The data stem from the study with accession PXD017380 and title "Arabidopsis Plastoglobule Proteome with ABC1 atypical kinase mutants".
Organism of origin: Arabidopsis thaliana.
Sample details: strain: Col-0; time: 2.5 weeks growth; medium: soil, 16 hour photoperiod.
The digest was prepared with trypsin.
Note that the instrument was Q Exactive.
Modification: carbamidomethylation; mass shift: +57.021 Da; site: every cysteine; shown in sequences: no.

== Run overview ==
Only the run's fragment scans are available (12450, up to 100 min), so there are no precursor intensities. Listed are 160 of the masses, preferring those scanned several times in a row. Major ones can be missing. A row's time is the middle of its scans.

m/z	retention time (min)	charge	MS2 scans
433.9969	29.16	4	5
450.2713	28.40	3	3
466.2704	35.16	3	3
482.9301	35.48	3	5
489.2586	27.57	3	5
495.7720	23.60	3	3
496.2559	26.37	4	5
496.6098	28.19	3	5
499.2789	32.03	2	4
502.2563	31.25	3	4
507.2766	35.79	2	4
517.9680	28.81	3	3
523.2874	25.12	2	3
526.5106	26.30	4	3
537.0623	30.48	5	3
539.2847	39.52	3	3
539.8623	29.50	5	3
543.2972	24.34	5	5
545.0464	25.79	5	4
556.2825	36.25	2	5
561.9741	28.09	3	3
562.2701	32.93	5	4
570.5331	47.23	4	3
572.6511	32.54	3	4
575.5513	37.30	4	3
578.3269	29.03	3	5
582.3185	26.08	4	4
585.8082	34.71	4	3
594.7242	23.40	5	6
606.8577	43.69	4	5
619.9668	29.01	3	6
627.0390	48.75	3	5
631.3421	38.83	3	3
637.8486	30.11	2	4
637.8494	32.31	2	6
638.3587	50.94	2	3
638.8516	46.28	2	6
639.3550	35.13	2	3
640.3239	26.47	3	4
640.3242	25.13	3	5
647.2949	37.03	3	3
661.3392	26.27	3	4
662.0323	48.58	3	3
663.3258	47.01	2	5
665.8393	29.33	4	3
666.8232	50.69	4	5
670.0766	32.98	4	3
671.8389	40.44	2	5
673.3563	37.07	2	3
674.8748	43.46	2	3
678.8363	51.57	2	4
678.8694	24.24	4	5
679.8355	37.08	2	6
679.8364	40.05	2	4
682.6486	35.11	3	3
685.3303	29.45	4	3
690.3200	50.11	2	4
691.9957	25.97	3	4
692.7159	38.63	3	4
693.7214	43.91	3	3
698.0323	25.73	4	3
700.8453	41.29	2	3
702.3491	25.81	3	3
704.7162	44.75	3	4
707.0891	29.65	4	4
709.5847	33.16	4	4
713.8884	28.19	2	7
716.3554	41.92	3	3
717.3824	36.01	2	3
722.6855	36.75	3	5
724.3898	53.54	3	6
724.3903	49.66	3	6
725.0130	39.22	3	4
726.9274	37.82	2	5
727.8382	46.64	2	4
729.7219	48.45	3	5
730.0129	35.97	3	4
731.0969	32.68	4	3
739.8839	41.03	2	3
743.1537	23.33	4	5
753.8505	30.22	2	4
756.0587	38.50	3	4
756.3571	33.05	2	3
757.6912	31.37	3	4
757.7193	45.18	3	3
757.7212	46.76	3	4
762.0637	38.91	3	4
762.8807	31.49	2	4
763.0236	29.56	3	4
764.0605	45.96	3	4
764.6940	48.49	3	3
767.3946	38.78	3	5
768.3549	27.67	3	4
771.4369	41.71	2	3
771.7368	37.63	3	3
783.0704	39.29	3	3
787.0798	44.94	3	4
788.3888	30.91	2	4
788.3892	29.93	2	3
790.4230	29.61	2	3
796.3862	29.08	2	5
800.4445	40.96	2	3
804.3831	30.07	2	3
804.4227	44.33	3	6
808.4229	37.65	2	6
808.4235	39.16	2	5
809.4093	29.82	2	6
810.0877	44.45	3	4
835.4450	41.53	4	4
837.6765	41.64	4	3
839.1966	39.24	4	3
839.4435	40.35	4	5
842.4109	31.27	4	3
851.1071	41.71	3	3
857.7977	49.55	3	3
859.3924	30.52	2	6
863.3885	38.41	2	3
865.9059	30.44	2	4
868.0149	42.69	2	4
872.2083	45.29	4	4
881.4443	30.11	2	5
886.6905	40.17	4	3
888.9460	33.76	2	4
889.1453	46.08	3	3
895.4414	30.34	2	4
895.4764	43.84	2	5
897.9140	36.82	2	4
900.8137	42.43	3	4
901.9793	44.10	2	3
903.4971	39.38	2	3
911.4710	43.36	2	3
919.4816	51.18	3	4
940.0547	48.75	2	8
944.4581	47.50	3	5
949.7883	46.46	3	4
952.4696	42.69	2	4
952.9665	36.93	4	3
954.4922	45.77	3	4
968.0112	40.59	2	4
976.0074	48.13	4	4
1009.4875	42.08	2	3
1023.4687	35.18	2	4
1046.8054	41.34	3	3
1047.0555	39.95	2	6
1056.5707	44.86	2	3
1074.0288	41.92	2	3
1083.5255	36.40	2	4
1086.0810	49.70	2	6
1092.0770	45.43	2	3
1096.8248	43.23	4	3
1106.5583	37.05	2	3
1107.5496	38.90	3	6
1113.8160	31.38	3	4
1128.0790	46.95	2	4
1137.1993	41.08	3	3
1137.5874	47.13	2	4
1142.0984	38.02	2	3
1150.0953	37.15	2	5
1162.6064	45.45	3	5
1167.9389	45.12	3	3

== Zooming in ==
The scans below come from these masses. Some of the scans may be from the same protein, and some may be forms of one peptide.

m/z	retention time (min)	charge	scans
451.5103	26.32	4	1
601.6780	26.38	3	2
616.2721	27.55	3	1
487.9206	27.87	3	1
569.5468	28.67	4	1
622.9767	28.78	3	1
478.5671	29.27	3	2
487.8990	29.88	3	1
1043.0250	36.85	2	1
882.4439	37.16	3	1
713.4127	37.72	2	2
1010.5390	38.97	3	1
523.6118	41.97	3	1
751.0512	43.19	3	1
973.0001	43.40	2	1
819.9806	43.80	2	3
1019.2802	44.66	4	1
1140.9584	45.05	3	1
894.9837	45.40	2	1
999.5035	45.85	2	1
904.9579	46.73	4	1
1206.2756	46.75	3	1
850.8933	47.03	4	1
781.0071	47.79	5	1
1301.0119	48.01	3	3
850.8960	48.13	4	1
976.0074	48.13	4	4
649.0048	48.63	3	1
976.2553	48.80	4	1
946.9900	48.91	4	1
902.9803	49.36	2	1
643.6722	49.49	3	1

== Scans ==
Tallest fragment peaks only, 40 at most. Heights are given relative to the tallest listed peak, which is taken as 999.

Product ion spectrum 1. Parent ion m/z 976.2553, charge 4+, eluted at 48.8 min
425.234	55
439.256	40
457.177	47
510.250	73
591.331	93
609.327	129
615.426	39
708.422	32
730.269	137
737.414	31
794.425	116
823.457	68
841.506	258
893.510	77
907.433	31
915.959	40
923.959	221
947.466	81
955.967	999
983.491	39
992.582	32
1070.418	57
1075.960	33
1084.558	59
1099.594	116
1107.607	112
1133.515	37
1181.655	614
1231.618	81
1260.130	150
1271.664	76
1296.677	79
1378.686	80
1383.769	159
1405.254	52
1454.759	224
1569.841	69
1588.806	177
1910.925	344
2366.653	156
Top hit: GVQPLLDAVVDYLPSPVEVPPM[Oxidation]N[Deamidated]GTDPENPEITIIR
Chance of being right: 70%
Alternatives: GVQPLLDAVVDYLPSPVEVPP[Oxidation]MN[Deamidated]GTDPENPEITIIR, probability 15%
Explained peaks for the leading candidate: y17++ = 955.967 | y10 = 1181.655 | y17 = 1910.925 | y7 = 841.506 | y13 = 1454.759 | y17-CH4SO++ = 923.959 | b13 = 1383.769 | y23++ = 1260.130 | int PSPVEV = 609.327 | b8 = 794.425 | b11 = 1107.607 | y10++ = 591.331 | y17-NH3++ = 947.466 | y11 = 1296.677 | b9 = 893.510 | int PPM[Oxidation]N[Deamidated] = 457.177 | int PLLD = 439.256 | y5 = 615.426 | b10 = 992.582 | y16++ = 907.433

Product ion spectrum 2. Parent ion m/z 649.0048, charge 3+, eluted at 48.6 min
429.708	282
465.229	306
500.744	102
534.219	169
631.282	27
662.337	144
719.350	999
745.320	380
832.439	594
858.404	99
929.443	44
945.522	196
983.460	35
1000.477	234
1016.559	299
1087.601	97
Top hit: M[Oxidation]SDIAPNLAALIGEMVGAR
Chance of being right: 99%
Explained peaks: y7 = 719.350 | y8 = 832.439 | b7 = 745.320 | y10 = 1016.559 | b10 = 1000.477 | y9 = 945.522 | b5 = 534.219 | y6 = 662.337 | b8 = 858.404 | y11 = 1087.601 | b9 = 929.443 | b10-NH3 = 983.460 | b6 = 631.282

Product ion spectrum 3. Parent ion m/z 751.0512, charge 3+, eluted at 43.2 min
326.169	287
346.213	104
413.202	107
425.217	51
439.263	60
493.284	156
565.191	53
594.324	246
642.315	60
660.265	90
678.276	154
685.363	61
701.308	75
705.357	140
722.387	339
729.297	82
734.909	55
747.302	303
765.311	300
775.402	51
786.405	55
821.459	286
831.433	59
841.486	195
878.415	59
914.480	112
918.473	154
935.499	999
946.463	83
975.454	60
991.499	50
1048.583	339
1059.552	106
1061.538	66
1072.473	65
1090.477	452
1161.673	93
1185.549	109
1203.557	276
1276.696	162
Top hit: ASM[Oxidation]GSDLSPLDLINVQTFAQK
Chance of being right: 99%
Explained peaks: y8 = 935.499 | b11 = 1090.477 | y6 = 722.387 | y9 = 1048.583 | b8-H2O = 747.302 | b8 = 765.311 | y7 = 821.459 | b12 = 1203.557 | y5 = 594.324 | y11 = 1276.696 | y4 = 493.284 | b7 = 678.276 | y8-NH3 = 918.473 | y6-NH3 = 705.357 | b12-H2O = 1185.549 | int DLSP = 413.202 | y3 = 346.213 | y10 = 1161.673 | b7-H2O = 660.265 | b8-CH4SO = 701.308 | b11-H2O = 1072.473 | b10 = 975.454 | y13-H2O++ = 734.909 | b6 = 565.191

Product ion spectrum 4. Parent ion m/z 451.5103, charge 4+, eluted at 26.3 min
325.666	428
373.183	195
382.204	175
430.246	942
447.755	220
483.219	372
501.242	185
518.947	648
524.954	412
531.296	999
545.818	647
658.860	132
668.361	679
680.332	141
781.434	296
Top hit: LVQKEDPVILHTPTGR
Chance of being right: 90%
Explained peaks: y5 = 531.296 | y4 = 430.246 | y10++ = 545.818 | y6-H2O++ = 325.666 | y7 = 781.434 | y8++ = 447.755 | y12-H2O++ = 658.860

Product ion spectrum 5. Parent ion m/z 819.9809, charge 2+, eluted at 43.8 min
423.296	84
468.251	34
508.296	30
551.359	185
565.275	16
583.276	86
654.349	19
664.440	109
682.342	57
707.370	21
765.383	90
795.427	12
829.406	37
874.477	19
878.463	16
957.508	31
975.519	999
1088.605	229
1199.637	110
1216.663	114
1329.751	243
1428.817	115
Top hit: PLVLQIPIGAEDVFK
Chance of being right: 99%
Explained peaks: y9 = 975.519 | y12 = 1329.751 | y10 = 1088.605 | b5 = 551.359 | y13 = 1428.817 | y11 = 1216.663 | y11-NH3 = 1199.637 | b6 = 664.440 | y7 = 765.383 | int PIGAED = 583.276 | b4 = 423.296 | int PIGAE = 468.251 | y9-H2O = 957.508 | y8 = 878.463

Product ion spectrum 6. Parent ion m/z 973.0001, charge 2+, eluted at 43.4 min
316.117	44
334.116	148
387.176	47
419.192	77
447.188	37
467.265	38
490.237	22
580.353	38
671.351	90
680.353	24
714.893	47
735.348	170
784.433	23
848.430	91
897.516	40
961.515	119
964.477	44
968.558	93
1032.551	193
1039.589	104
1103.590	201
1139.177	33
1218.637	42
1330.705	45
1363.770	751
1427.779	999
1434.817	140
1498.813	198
Top hit: MSDIAPNLAALIGEM[Oxidation]VGAR
Chance of being right: 90%
Explained peaks: y14 = 1427.779 | y14-CH4SO = 1363.770 | y11 = 1103.590 | y15 = 1498.813 | y10 = 1032.551 | y7 = 735.348 | y15-CH4SO = 1434.817 | y9 = 961.515 | y11-CH4SO = 1039.589 | y10-CH4SO = 968.558 | y8 = 848.430 | y7-CH4SO = 671.351 | y13 = 1330.705 | precursor-NH3++ = 964.477 | y9-CH4SO = 897.516 | int PNLAA = 467.265 | b4 = 447.188 | y8-CH4SO = 784.433

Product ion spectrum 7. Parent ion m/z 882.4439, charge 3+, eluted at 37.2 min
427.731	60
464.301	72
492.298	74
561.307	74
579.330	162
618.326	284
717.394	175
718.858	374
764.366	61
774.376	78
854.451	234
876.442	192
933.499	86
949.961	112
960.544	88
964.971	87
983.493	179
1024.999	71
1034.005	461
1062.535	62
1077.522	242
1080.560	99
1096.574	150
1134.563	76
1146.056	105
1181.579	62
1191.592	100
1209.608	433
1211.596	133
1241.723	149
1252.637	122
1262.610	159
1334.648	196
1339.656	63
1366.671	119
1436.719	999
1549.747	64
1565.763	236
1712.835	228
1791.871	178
Top hit: IGIAHSPAWFEPQDLEHVGGSIER
Chance of being right: 99%
Explained peaks: y13 = 1436.719 | y18++ = 1034.005 | b11 = 1209.608 | y13++ = 718.858 | y6 = 618.326 | y19++ = 1077.522 | y14 = 1565.763 | y8 = 854.451 | y15 = 1712.835 | precursor-H2O+++ = 876.442 | y9 = 983.493 | b16 = 1791.871 | y7 = 717.394 | b6 = 579.330 | y10 = 1096.574 | y11 = 1211.596 | y16++ = 949.961 | y20++ = 1146.056 | b11-H2O = 1191.592 | b10 = 1080.560 | b17++ = 964.971 | b9 = 933.499 | y14-H2O++ = 774.376 | b5 = 492.298 | y5 = 561.307 | a5 = 464.301 | y18-H2O++ = 1024.999 | b14 = 1549.747 | y12 = 1339.656 | b10-H2O = 1062.535 | y21++ = 1181.579 | y8++ = 427.731

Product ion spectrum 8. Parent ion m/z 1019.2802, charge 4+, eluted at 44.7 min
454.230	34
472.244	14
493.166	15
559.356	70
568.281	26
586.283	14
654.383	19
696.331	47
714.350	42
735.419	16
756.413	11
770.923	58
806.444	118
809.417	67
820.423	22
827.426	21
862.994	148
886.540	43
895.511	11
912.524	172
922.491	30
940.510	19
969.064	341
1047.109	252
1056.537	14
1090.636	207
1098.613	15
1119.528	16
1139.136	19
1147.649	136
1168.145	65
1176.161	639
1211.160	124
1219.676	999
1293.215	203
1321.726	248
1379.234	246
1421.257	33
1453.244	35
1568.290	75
Top hit: unassigned

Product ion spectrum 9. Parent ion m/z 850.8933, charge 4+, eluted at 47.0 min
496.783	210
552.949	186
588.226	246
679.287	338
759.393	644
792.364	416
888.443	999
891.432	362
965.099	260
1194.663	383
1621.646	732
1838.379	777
Top hit: AAM[Oxidation]M[Oxidation]ELIVDLDDEVMENYLEGVEPDEATVK
Chance of being right: 60%
Explained peaks: y8 = 888.443 | y7 = 759.393 | b7 = 792.364 | b8 = 891.432 | b6 = 679.287

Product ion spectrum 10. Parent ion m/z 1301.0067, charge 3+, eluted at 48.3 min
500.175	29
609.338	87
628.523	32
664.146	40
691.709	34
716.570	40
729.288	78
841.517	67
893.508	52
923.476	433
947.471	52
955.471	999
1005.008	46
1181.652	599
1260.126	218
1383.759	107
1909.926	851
Top hit: GVQPLLDAVVDYLPSPVEVPPM[Oxidation]NGTDPENPEITIIR
Chance of being right: 60%
Explained peaks: y17++ = 955.471 | y17 = 1909.926 | y10 = 1181.652 | y17-CH4SO++ = 923.476 | b13 = 1383.759 | y7 = 841.517 | b9 = 893.508 | y18++ = 1005.008

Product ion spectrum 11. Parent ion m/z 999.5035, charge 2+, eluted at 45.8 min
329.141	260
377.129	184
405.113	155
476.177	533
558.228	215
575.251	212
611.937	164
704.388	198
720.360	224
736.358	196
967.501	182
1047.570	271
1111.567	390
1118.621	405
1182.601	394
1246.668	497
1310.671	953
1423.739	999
Top hit: VDNM[Oxidation]VIQAIFM[Oxidation]LDTLDK
Chance of being right: 90%
Explained peaks: y12 = 1423.739 | y11 = 1310.671 | b4 = 476.177 | y11-CH4SO = 1246.668 | y10 = 1182.601 | y9 = 1111.567 | y9-CH4SO = 1047.570 | b3 = 329.141 | b5-NH3 = 558.228 | b5 = 575.251 | y6 = 704.388 | precursor-CH4SO++ = 967.501

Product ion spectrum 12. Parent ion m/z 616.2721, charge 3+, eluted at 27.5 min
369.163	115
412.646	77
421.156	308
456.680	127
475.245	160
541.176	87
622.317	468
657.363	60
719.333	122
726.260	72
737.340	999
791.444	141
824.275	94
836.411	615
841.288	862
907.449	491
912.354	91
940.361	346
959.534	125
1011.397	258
Top hit: CENHNADVAVDFYHR
Chance of being right: 99%
Explained peaks: y5 = 737.340 | b7 = 841.288 | y6 = 836.411 | y7 = 907.449 | y4 = 622.317 | b8 = 940.361 | b7++ = 421.156 | b9 = 1011.397 | y3 = 475.245 | y5-H2O = 719.333 | b7-NH3 = 824.275 | b4 = 541.176 | b6 = 726.260

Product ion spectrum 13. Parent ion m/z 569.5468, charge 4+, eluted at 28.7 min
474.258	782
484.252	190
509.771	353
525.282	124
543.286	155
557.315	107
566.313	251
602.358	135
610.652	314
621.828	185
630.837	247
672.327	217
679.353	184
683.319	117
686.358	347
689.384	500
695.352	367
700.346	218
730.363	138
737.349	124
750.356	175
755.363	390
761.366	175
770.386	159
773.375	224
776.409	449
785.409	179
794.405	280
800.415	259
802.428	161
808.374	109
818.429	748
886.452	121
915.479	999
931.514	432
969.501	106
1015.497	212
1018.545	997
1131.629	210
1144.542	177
Top hit: TESKPETLEEISLESKPETK
Chance of being right: 99%
Explained peaks: y16++ = 915.479 | y9 = 1018.545 | y4 = 474.258 | y7 = 818.429 | y6 = 689.384 | y8 = 931.514 | b7-H2O = 755.363 | y12++ = 695.352 | y9++ = 509.771 | y12-H2O++ = 686.358 | y16+++ = 610.652 | y7-H2O = 800.415 | y10++ = 566.313 | y11++ = 630.837 | b7 = 773.375 | b6 = 672.327 | b9 = 1015.497 | y10 = 1131.629 | y11-H2O++ = 621.828 | b10 = 1144.542 | y14++ = 802.428 | b5 = 543.286 | y5 = 602.358 | b8 = 886.452 | y10-H2O++ = 557.315

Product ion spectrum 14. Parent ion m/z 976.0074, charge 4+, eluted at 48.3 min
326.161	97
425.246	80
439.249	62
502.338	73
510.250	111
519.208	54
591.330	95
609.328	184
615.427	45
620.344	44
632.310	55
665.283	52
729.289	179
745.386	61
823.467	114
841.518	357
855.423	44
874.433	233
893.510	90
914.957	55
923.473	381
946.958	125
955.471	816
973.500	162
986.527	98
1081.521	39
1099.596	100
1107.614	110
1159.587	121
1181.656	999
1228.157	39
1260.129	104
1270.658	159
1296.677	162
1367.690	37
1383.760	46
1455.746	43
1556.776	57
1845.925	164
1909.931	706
Top hit: GVQPLLDAVVDYLPSPVEVPPM[Oxidation]NGTDPENPEITIIR
Chance of being right: 90%
Explained peaks: y10 = 1181.656 | y17++ = 955.471 | y17 = 1909.931 | y17-CH4SO++ = 923.473 | y7 = 841.518 | int PSPVEV = 609.328 | y11 = 1296.677 | b12 = 1270.658 | y17-NH3++ = 946.958 | b11 = 1107.614 | y10++ = 591.330 | b9 = 893.510 | y4 = 502.338 | b13 = 1383.760 | y5 = 615.427

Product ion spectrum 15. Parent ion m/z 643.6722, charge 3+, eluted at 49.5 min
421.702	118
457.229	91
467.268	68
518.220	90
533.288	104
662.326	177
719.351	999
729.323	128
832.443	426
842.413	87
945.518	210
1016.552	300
Against scan 6, the neutral mass is about 15.99 Da lighter. Shifted by that mass: scan 6's y7 to 719.351, y8 to 832.443, y9 to 945.518, y10 to 1016.552.
Top hit: MSDIAPNLAALIGEMVGAR
Chance of being right: 99%
Explained peaks: y7 = 719.351 | y8 = 832.443 | y10 = 1016.552 | y9 = 945.518 | y6 = 662.326 | b7 = 729.323 | y5 = 533.288 | b5 = 518.220 | b8 = 842.413

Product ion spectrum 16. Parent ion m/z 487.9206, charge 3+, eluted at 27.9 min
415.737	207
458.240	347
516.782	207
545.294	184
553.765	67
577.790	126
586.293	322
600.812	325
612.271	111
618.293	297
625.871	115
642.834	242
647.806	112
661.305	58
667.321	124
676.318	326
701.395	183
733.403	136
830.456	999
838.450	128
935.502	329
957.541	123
Top hit: LIEEM[Oxidation]PFKPDAR
Chance of being right: 90%
Explained peaks: y7 = 830.456 | y4 = 458.240 | y10-CH4SO++ = 586.293 | y10++ = 618.293 | y7++ = 415.737 | y6 = 733.403 | y9++ = 553.765

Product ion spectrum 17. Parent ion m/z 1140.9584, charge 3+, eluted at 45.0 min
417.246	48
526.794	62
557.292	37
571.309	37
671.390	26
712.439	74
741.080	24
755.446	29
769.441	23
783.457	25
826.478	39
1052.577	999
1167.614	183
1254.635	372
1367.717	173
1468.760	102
Top hit: VALTGDIIALAGLKDTITGETLSDPENPVVLER
Chance of being right: 90%
Explained peaks: y9 = 1052.577 | y11 = 1254.635 | y10 = 1167.614 | y12 = 1367.717 | y13 = 1468.760 | y6 = 712.439 | y9++ = 526.794 | y3 = 417.246 | y7 = 826.478 | b6 = 557.292 | b8 = 783.457

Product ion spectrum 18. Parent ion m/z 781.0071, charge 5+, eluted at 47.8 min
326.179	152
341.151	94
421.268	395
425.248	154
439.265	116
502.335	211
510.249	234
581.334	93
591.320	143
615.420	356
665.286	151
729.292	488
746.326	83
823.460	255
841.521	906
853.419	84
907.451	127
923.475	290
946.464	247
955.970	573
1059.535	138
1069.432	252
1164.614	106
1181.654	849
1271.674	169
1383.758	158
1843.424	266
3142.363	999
Same neutral mass as scan 14, in a different charge state and at about the same time. Recurring here: that scan's b13, y4, y5, y7 and y10.
Top hit: GVQPLLDAVVDYLPSPVEVPPM[Oxidation]NGTDPENPEITIIR
Chance of being right: 60%
Explained peaks: y7 = 841.521 | y10 = 1181.654 | y7++ = 421.268 | y5 = 615.420 | y17-H2O++ = 946.464 | y4 = 502.335 | b13 = 1383.758 | y10-NH3 = 1164.614

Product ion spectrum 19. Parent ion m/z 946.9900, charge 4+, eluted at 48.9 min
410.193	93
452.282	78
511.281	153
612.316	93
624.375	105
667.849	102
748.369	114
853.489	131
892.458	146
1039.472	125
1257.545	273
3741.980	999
Top hit: TAPLGAISAAPWGSALILPISYTYIAM[Oxidation]M[Oxidation]GSGGLTDASK
Chance of being right: 60%
Explained peaks: y13 = 1257.545 | b6 = 511.281 | b10 = 853.489 | y11 = 1039.472 | y8 = 748.369 | b7 = 624.375 | int PWGSAL = 612.316

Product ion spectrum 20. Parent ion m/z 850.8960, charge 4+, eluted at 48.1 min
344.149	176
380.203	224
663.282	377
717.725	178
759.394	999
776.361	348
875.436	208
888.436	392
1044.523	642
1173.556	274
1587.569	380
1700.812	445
Top hit: AAMM[Oxidation]ELIVDLDDEVM[Oxidation]ENYLEGVEPDEATVK
Chance of being right: 35%
Alternatives: AAM[Oxidation]MELIVDLDDEVM[Oxidation]ENYLEGVEPDEATVK, probability 25%
Explained peaks for the leading candidate: y7 = 759.394 | y10 = 1044.523 | y8 = 888.436 | b6 = 663.282 | b7 = 776.361 | y11 = 1173.556 | y7++ = 380.203 | b8 = 875.436

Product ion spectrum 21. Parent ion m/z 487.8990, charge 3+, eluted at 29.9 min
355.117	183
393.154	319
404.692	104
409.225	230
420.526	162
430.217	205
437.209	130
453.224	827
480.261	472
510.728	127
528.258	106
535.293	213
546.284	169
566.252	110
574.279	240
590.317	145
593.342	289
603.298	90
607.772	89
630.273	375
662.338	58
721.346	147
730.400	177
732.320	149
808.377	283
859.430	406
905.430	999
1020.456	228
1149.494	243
Top hit: LAQEDPSFHFS[Formyl]R
Chance of being right: 75%
Explained peaks: y7 = 905.430 | y7++ = 453.224 | y10-H2O++ = 630.273 | y6 = 808.377 | y9 = 1149.494 | y4 = 574.279 | y8 = 1020.456 | y5 = 721.346 | y3 = 437.209 | y8++ = 510.728 | y9-H2O++ = 566.252 | y6++ = 404.692

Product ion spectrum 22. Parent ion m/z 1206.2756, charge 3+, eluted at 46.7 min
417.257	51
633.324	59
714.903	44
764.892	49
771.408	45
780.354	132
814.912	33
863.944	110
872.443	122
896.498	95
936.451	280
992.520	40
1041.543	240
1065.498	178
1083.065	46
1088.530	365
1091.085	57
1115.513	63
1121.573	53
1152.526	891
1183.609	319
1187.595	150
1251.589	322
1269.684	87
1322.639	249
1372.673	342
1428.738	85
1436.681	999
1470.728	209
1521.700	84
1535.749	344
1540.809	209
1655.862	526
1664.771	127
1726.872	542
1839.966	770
Top hit: VVQLTAFHPFESALDALNQVNAVSEGVM[Oxidation]TDELR
Chance of being right: 90%
Explained peaks: y13 = 1436.681 | y10 = 1152.526 | b17 = 1839.966 | b16 = 1726.872 | b15 = 1655.862 | y10-CH4SO = 1088.530 | y14 = 1535.749 | y13-CH4SO = 1372.673 | y11 = 1251.589 | b22++ = 1183.609 | y8 = 936.451 | y12 = 1322.639 | b19++ = 1041.543 | b14 = 1540.809 | y9 = 1065.498 | y11-CH4SO = 1187.595 | y6 = 780.354 | b16++ = 863.944 | b8 = 896.498 | b11 = 1269.684 | y5 = 633.324 | b20++ = 1091.085

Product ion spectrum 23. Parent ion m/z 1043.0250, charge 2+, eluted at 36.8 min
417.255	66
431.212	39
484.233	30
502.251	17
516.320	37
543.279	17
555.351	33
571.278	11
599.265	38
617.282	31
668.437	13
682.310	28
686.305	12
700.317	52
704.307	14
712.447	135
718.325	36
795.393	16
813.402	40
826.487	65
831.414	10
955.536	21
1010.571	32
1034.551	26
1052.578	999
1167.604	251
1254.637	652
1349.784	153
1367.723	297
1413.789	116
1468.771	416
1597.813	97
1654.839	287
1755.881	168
Against scan 17, the neutral mass is about 1335.82 Da lighter. Recurring here: that scan's y6, y7, y9, y10, y11, y12 and y13.
Top hit: DTITGETLSDPENPVVLER
Chance of being right: 99%
Explained peaks: y9 = 1052.578 | y11 = 1254.637 | y13 = 1468.771 | y12 = 1367.723 | y15 = 1654.839 | y10 = 1167.604 | y16 = 1755.881 | y6 = 712.447 | y14 = 1597.813 | y7 = 826.487 | b7-H2O = 700.317 | b8-H2O = 813.402 | b4 = 431.212 | b6-H2O = 599.265 | y4 = 516.320 | b7 = 718.325 | b6 = 617.282 | y8 = 955.536 | b8 = 831.414

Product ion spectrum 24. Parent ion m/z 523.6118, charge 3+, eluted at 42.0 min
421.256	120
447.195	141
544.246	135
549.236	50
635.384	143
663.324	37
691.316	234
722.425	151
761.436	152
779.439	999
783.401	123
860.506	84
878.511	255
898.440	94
Top hit: IMSDPFVGSLTFVR
Chance of being right: 99%
Explained peaks: y7 = 779.439 | y8 = 878.511 | b6 = 691.316 | y7-H2O = 761.436 | y6 = 722.425 | y5 = 635.384 | b4 = 447.195 | b5 = 544.246 | y3 = 421.256 | y8-H2O = 860.506 | a6 = 663.324

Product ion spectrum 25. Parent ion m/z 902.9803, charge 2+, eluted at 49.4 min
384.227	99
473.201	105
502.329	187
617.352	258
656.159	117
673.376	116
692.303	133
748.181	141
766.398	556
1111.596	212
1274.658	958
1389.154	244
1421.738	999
Top hit: VGVQFYH[Oxidation]DLIDELLK
Chance of being right: 35%
Explained peaks: y11 = 1421.738 | y10 = 1274.658 | y12-H2O++ = 766.398 | y5 = 617.352 | y9 = 1111.596 | y4 = 502.329 | b8-NH3++ = 473.201 | b4 = 384.227

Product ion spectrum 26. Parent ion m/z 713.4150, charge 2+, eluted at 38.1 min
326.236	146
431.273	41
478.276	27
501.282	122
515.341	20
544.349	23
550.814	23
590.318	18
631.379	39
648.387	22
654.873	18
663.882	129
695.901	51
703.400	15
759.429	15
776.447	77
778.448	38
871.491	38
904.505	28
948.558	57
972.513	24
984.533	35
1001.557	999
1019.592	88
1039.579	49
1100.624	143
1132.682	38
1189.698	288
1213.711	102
Top hit: VHGLAGIFSLGLNK
Chance of being right: 99%
Explained peaks: y12 = 1189.698 | y13++ = 663.882 | y10 = 1019.592 | y9 = 948.558 | y6 = 631.379 | y7 = 778.448 | y11 = 1132.682 | b5 = 478.276 | y5 = 544.349 | b7 = 648.387 | y13-H2O++ = 654.873
Probably co-isolated: VFVGLPTTGGVAPAPAIAATEAK [z=3] - y6 = 590.318 | y7 = 703.400 | y9 = 871.491 | y11 = 1039.579

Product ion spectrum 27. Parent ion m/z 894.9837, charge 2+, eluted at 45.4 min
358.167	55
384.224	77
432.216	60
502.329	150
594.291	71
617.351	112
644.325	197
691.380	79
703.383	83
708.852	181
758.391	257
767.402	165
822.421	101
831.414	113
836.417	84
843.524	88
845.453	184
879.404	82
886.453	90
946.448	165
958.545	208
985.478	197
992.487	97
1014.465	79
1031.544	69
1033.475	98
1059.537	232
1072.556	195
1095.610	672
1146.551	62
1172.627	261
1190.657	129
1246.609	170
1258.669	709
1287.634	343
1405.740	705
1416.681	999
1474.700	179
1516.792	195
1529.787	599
Top hit: VGVQFYHDLIDELLK
Chance of being right: 99%
Explained peaks: b12 = 1416.681 | y10 = 1258.669 | y11 = 1405.740 | y9 = 1095.610 | b13 = 1529.787 | b11 = 1287.634 | b10 = 1172.627 | y12-H2O++ = 758.391 | b9 = 1059.537 | y8 = 958.545 | b11++ = 644.325 | y12-NH3 = 1516.792 | y14++ = 845.453 | b12++ = 708.852 | b8 = 946.448 | y12++ = 767.402 | y4 = 502.329 | b7 = 831.414 | y5 = 617.351 | precursor-NH3++ = 886.453 | y7 = 843.524 | y11++ = 703.383 | b4 = 384.224
Probably co-isolated: EAM[Oxidation]STTPFQTVVENFYMTNSITR [z=3] - y6 = 691.380 | y7 = 822.421 | y8 = 985.478 | y12 = 1474.700

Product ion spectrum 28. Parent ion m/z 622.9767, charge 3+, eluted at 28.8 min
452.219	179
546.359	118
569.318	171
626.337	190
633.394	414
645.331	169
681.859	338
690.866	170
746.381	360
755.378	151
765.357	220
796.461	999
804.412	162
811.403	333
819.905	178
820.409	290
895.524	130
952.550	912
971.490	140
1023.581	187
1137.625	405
Top hit: DLEEENGGAGVYSASLKK
Chance of being right: 99%
Explained peaks: y7 = 796.461 | y9 = 952.550 | y6 = 633.394 | y12 = 1137.625 | y15-H2O++ = 746.381 | y14-H2O++ = 681.859 | y16-NH3++ = 811.403 | y16++ iso1 = 820.409 | y13++ = 626.337 | y10 = 1023.581 | y16++ = 819.905 | y12++ = 569.318 | y14++ = 690.866 | y15++ = 755.378 | y8 = 895.524 | y5 = 546.359

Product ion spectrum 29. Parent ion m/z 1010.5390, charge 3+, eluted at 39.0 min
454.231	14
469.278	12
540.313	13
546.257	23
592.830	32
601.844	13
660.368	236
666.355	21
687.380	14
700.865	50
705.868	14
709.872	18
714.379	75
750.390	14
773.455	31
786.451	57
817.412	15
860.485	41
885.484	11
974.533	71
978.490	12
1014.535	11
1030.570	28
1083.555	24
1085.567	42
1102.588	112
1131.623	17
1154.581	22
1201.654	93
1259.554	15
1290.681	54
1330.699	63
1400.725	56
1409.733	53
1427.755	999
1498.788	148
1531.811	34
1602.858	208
Top hit: VFASGKPVPFTAESLAPEVQNSIPSSLTR
Chance of being right: 99%
Explained peaks: y13 = 1427.755 | y6 = 660.368 | b16 = 1602.858 | y14 = 1498.788 | y10 = 1102.588 | y11 = 1201.654 | y13++ = 714.379 | y9 = 974.533 | y12 = 1330.699 | b8 = 786.451 | b14-H2O = 1400.725 | y13-H2O = 1409.733 | b14-H2O++ = 700.865 | b21++ = 1085.567 | y8 = 860.485 | b15 = 1531.811 | b12-H2O++ = 592.830 | y7 = 773.455 | b10 = 1030.570 | int PFTAE = 546.257 | b13++ = 666.355 | b14++ = 709.872 | b11 = 1131.623 | int PEVQ = 454.231 | y13-NH3++ = 705.868 | b7 = 687.380

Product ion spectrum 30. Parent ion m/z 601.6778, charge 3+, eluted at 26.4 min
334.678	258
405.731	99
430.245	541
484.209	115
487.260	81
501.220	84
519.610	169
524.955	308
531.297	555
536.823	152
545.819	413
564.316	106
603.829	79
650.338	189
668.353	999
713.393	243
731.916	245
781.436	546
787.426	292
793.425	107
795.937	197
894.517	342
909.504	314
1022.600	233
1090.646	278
Same neutral mass as scan 4, at another charge and at about the same time. Recurring here: that scan's y4, y5, y7 and y10++.
Top hit: LVQKEDPVILHTPTGR
Chance of being right: 99%
Explained peaks: y6 = 668.353 | y5 = 531.297 | y7 = 781.436 | y4 = 430.245 | y10++ = 545.819 | y8 = 894.517 | b8 = 909.504 | y14-NH3++ = 787.426 | y10 = 1090.646 | y6++ = 334.678 | y13++ = 731.916 | b6 = 713.393 | b9 = 1022.600 | y14++ = 795.937 | y6-H2O = 650.338 | y10-H2O++ = 536.823 | b7-NH3 = 793.425 | b7++ = 405.731

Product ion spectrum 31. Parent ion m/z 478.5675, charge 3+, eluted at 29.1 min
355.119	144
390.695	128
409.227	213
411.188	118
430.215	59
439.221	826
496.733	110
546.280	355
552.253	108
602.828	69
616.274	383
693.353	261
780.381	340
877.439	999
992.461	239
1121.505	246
Top hit: LAQEDPSFHFSR
Chance of being right: 99%
Explained peaks: y7 = 877.439 | y7++ = 439.221 | y10-H2O++ = 616.274 | y4 = 546.280 | y6 = 780.381 | y5 = 693.353 | y9 = 1121.505 | y8 = 992.461 | y6++ = 390.695 | y8++ = 496.733 | y9-H2O++ = 552.253 | y7-H2O++ = 430.215

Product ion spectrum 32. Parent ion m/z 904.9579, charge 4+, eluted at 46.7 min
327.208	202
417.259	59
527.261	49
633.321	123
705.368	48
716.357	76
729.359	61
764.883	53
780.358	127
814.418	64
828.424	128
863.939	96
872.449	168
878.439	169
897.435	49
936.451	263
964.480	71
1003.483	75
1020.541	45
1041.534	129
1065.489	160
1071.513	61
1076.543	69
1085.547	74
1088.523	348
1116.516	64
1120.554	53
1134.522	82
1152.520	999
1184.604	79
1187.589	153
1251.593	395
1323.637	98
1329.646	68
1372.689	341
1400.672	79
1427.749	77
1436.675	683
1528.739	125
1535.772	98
The same neutral mass as scan 22, in a different charge state and at about the same time. Recurring here: that scan's b19++, y5, y6, y8, y9, y10, y11 and y13.
Top hit: VVQLTAFHPFESALDALNQVNAVSEGVM[Oxidation]TDELR
Chance of being right: 90%
Explained peaks: y10 = 1152.520 | y13 = 1436.675 | y11 = 1251.593 | y10-CH4SO = 1088.523 | y8 = 936.451 | b3 = 327.208 | y8-CH4SO = 872.449 | y9 = 1065.489 | y11-CH4SO = 1187.589 | b19++ = 1041.534 | b15++ = 828.424 | y6 = 780.358 | y5 = 633.321 | b16++ = 863.939 | y10-H2O = 1134.522 | b13 = 1427.749 | y6-CH4SO = 716.357 | b13-H2O++ = 705.368

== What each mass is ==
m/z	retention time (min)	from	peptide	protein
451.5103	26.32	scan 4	LVQKEDPVILHTPTGR	TIC100
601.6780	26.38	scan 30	LVQKEDPVILHTPTGR	TIC100
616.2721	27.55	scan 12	CENHNADVAVDFYHR	BGLU18
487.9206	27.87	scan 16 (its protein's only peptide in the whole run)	LIEEM[Oxidation]PFKPDAR	CRR21 (rests on one peptide)
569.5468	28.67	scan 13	TESKPETLEEISLESKPETK	CPK1
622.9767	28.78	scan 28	DLEEENGGAGVYSASLKK	At1g50920
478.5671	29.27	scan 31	LAQEDPSFHFSR	CPEFG
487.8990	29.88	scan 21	LAQEDPSFHFS[Formyl]R (uncertain)	CPEFG, if the peptide is right
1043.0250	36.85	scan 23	DTITGETLSDPENPVVLER	CPEFG
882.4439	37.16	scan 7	IGIAHSPAWFEPQDLEHVGGSIER	BGLU18
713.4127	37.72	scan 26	VHGLAGIFSLGLNK	GLDP1
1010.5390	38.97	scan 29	VFASGKPVPFTAESLAPEVQNSIPSSLTR	GLDP1
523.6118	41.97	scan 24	IMSDPFVGSLTFVR	CPEFG
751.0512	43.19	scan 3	ASM[Oxidation]GSDLSPLDLINVQTFAQK	Nucleolar protein 56 (A0A178WNA8)
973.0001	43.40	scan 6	MSDIAPNLAALIGEM[Oxidation]VGAR	Nucleolar protein 56 (A0A178WNA8)
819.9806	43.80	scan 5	PLVLQIPIGAEDVFK	CPEFG
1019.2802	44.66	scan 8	no label	-
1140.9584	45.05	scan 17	VALTGDIIALAGLKDTITGETLSDPENPVVLER	CPEFG
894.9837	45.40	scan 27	VGVQFYHDLIDELLK	BGLU18
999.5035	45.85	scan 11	VDNM[Oxidation]VIQAIFM[Oxidation]LDTLDK	Nucleolar protein 56 (A0A178WNA8)
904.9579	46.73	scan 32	VVQLTAFHPFESALDALNQVNAVSEGVM[Oxidation]TDELR	Nucleolar protein 56 (A0A178WNA8)
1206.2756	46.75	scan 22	VVQLTAFHPFESALDALNQVNAVSEGVM[Oxidation]TDELR	Nucleolar protein 56 (A0A178WNA8)
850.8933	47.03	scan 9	AAM[Oxidation]M[Oxidation]ELIVDLDDEVMENYLEGVEPDEATVK (uncertain)	CPEFG, if the peptide is right
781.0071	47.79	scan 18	GVQPLLDAVVDYLPSPVEVPPM[Oxidation]NGTDPENPEITIIR (uncertain)	CPEFG, if the peptide is right
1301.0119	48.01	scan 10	GVQPLLDAVVDYLPSPVEVPPM[Oxidation]NGTDPENPEITIIR (uncertain)	CPEFG, if the peptide is right
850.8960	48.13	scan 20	AAMM[Oxidation]ELIVDLDDEVM[Oxidation]ENYLEGVEPDEATVK (only a guess)	CPEFG, if the peptide is right
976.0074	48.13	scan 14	GVQPLLDAVVDYLPSPVEVPPM[Oxidation]NGTDPENPEITIIR	CPEFG
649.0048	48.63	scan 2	M[Oxidation]SDIAPNLAALIGEMVGAR	Nucleolar protein 56 (A0A178WNA8)
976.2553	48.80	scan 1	GVQPLLDAVVDYLPSPVEVPPM[Oxidation]N[Deamidated]GTDPENPEITIIR (site uncertain)	CPEFG
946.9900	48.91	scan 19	TAPLGAISAAPWGSALILPISYTYIAM[Oxidation]M[Oxidation]GSGGLTDASK (uncertain)	GLDP1, if the peptide is right
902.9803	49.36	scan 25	VGVQFYH[Oxidation]DLIDELLK (only a guess)	BGLU18, if the peptide is right
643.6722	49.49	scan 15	MSDIAPNLAALIGEMVGAR	Nucleolar protein 56 (A0A178WNA8)

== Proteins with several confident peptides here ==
- Scans 1, 5, 14, 17, 23, 24 and 31: 6 peptides of Elongation factor G, chloroplastic (CPEFG, Q9SI75). These scans cover residues 245-259, 353-388, 403-416, 455-487 and 517-528 of its 783 residues. Scans 9, 10, 18, 20 and 21 may belong here too.
- Scans 2, 3, 6, 11, 15, 22 and 32: 4 peptides of Nucleolar protein 56 (At1g56110, A0A178WNA8). These scans cover residues 44-76, 167-183, 253-273 and 292-310 of its 522 residues.
- Scans 7, 12 and 27: 3 peptides of Beta-D-glucopyranosyl abscisate beta-glucosidase (BGLU18, Q9SE50). These scans cover residues 84-98, 136-150 and 275-298 of its 528 residues. Scan 25 may belong here too.
- Scans 26 and 29: 2 peptides of Glycine dehydrogenase (decarboxylating) 1, mitochondrial (GLDP1, Q94B78). These scans cover residues 431-444 and 507-535 of its 1037 residues. Scan 19 may belong here too.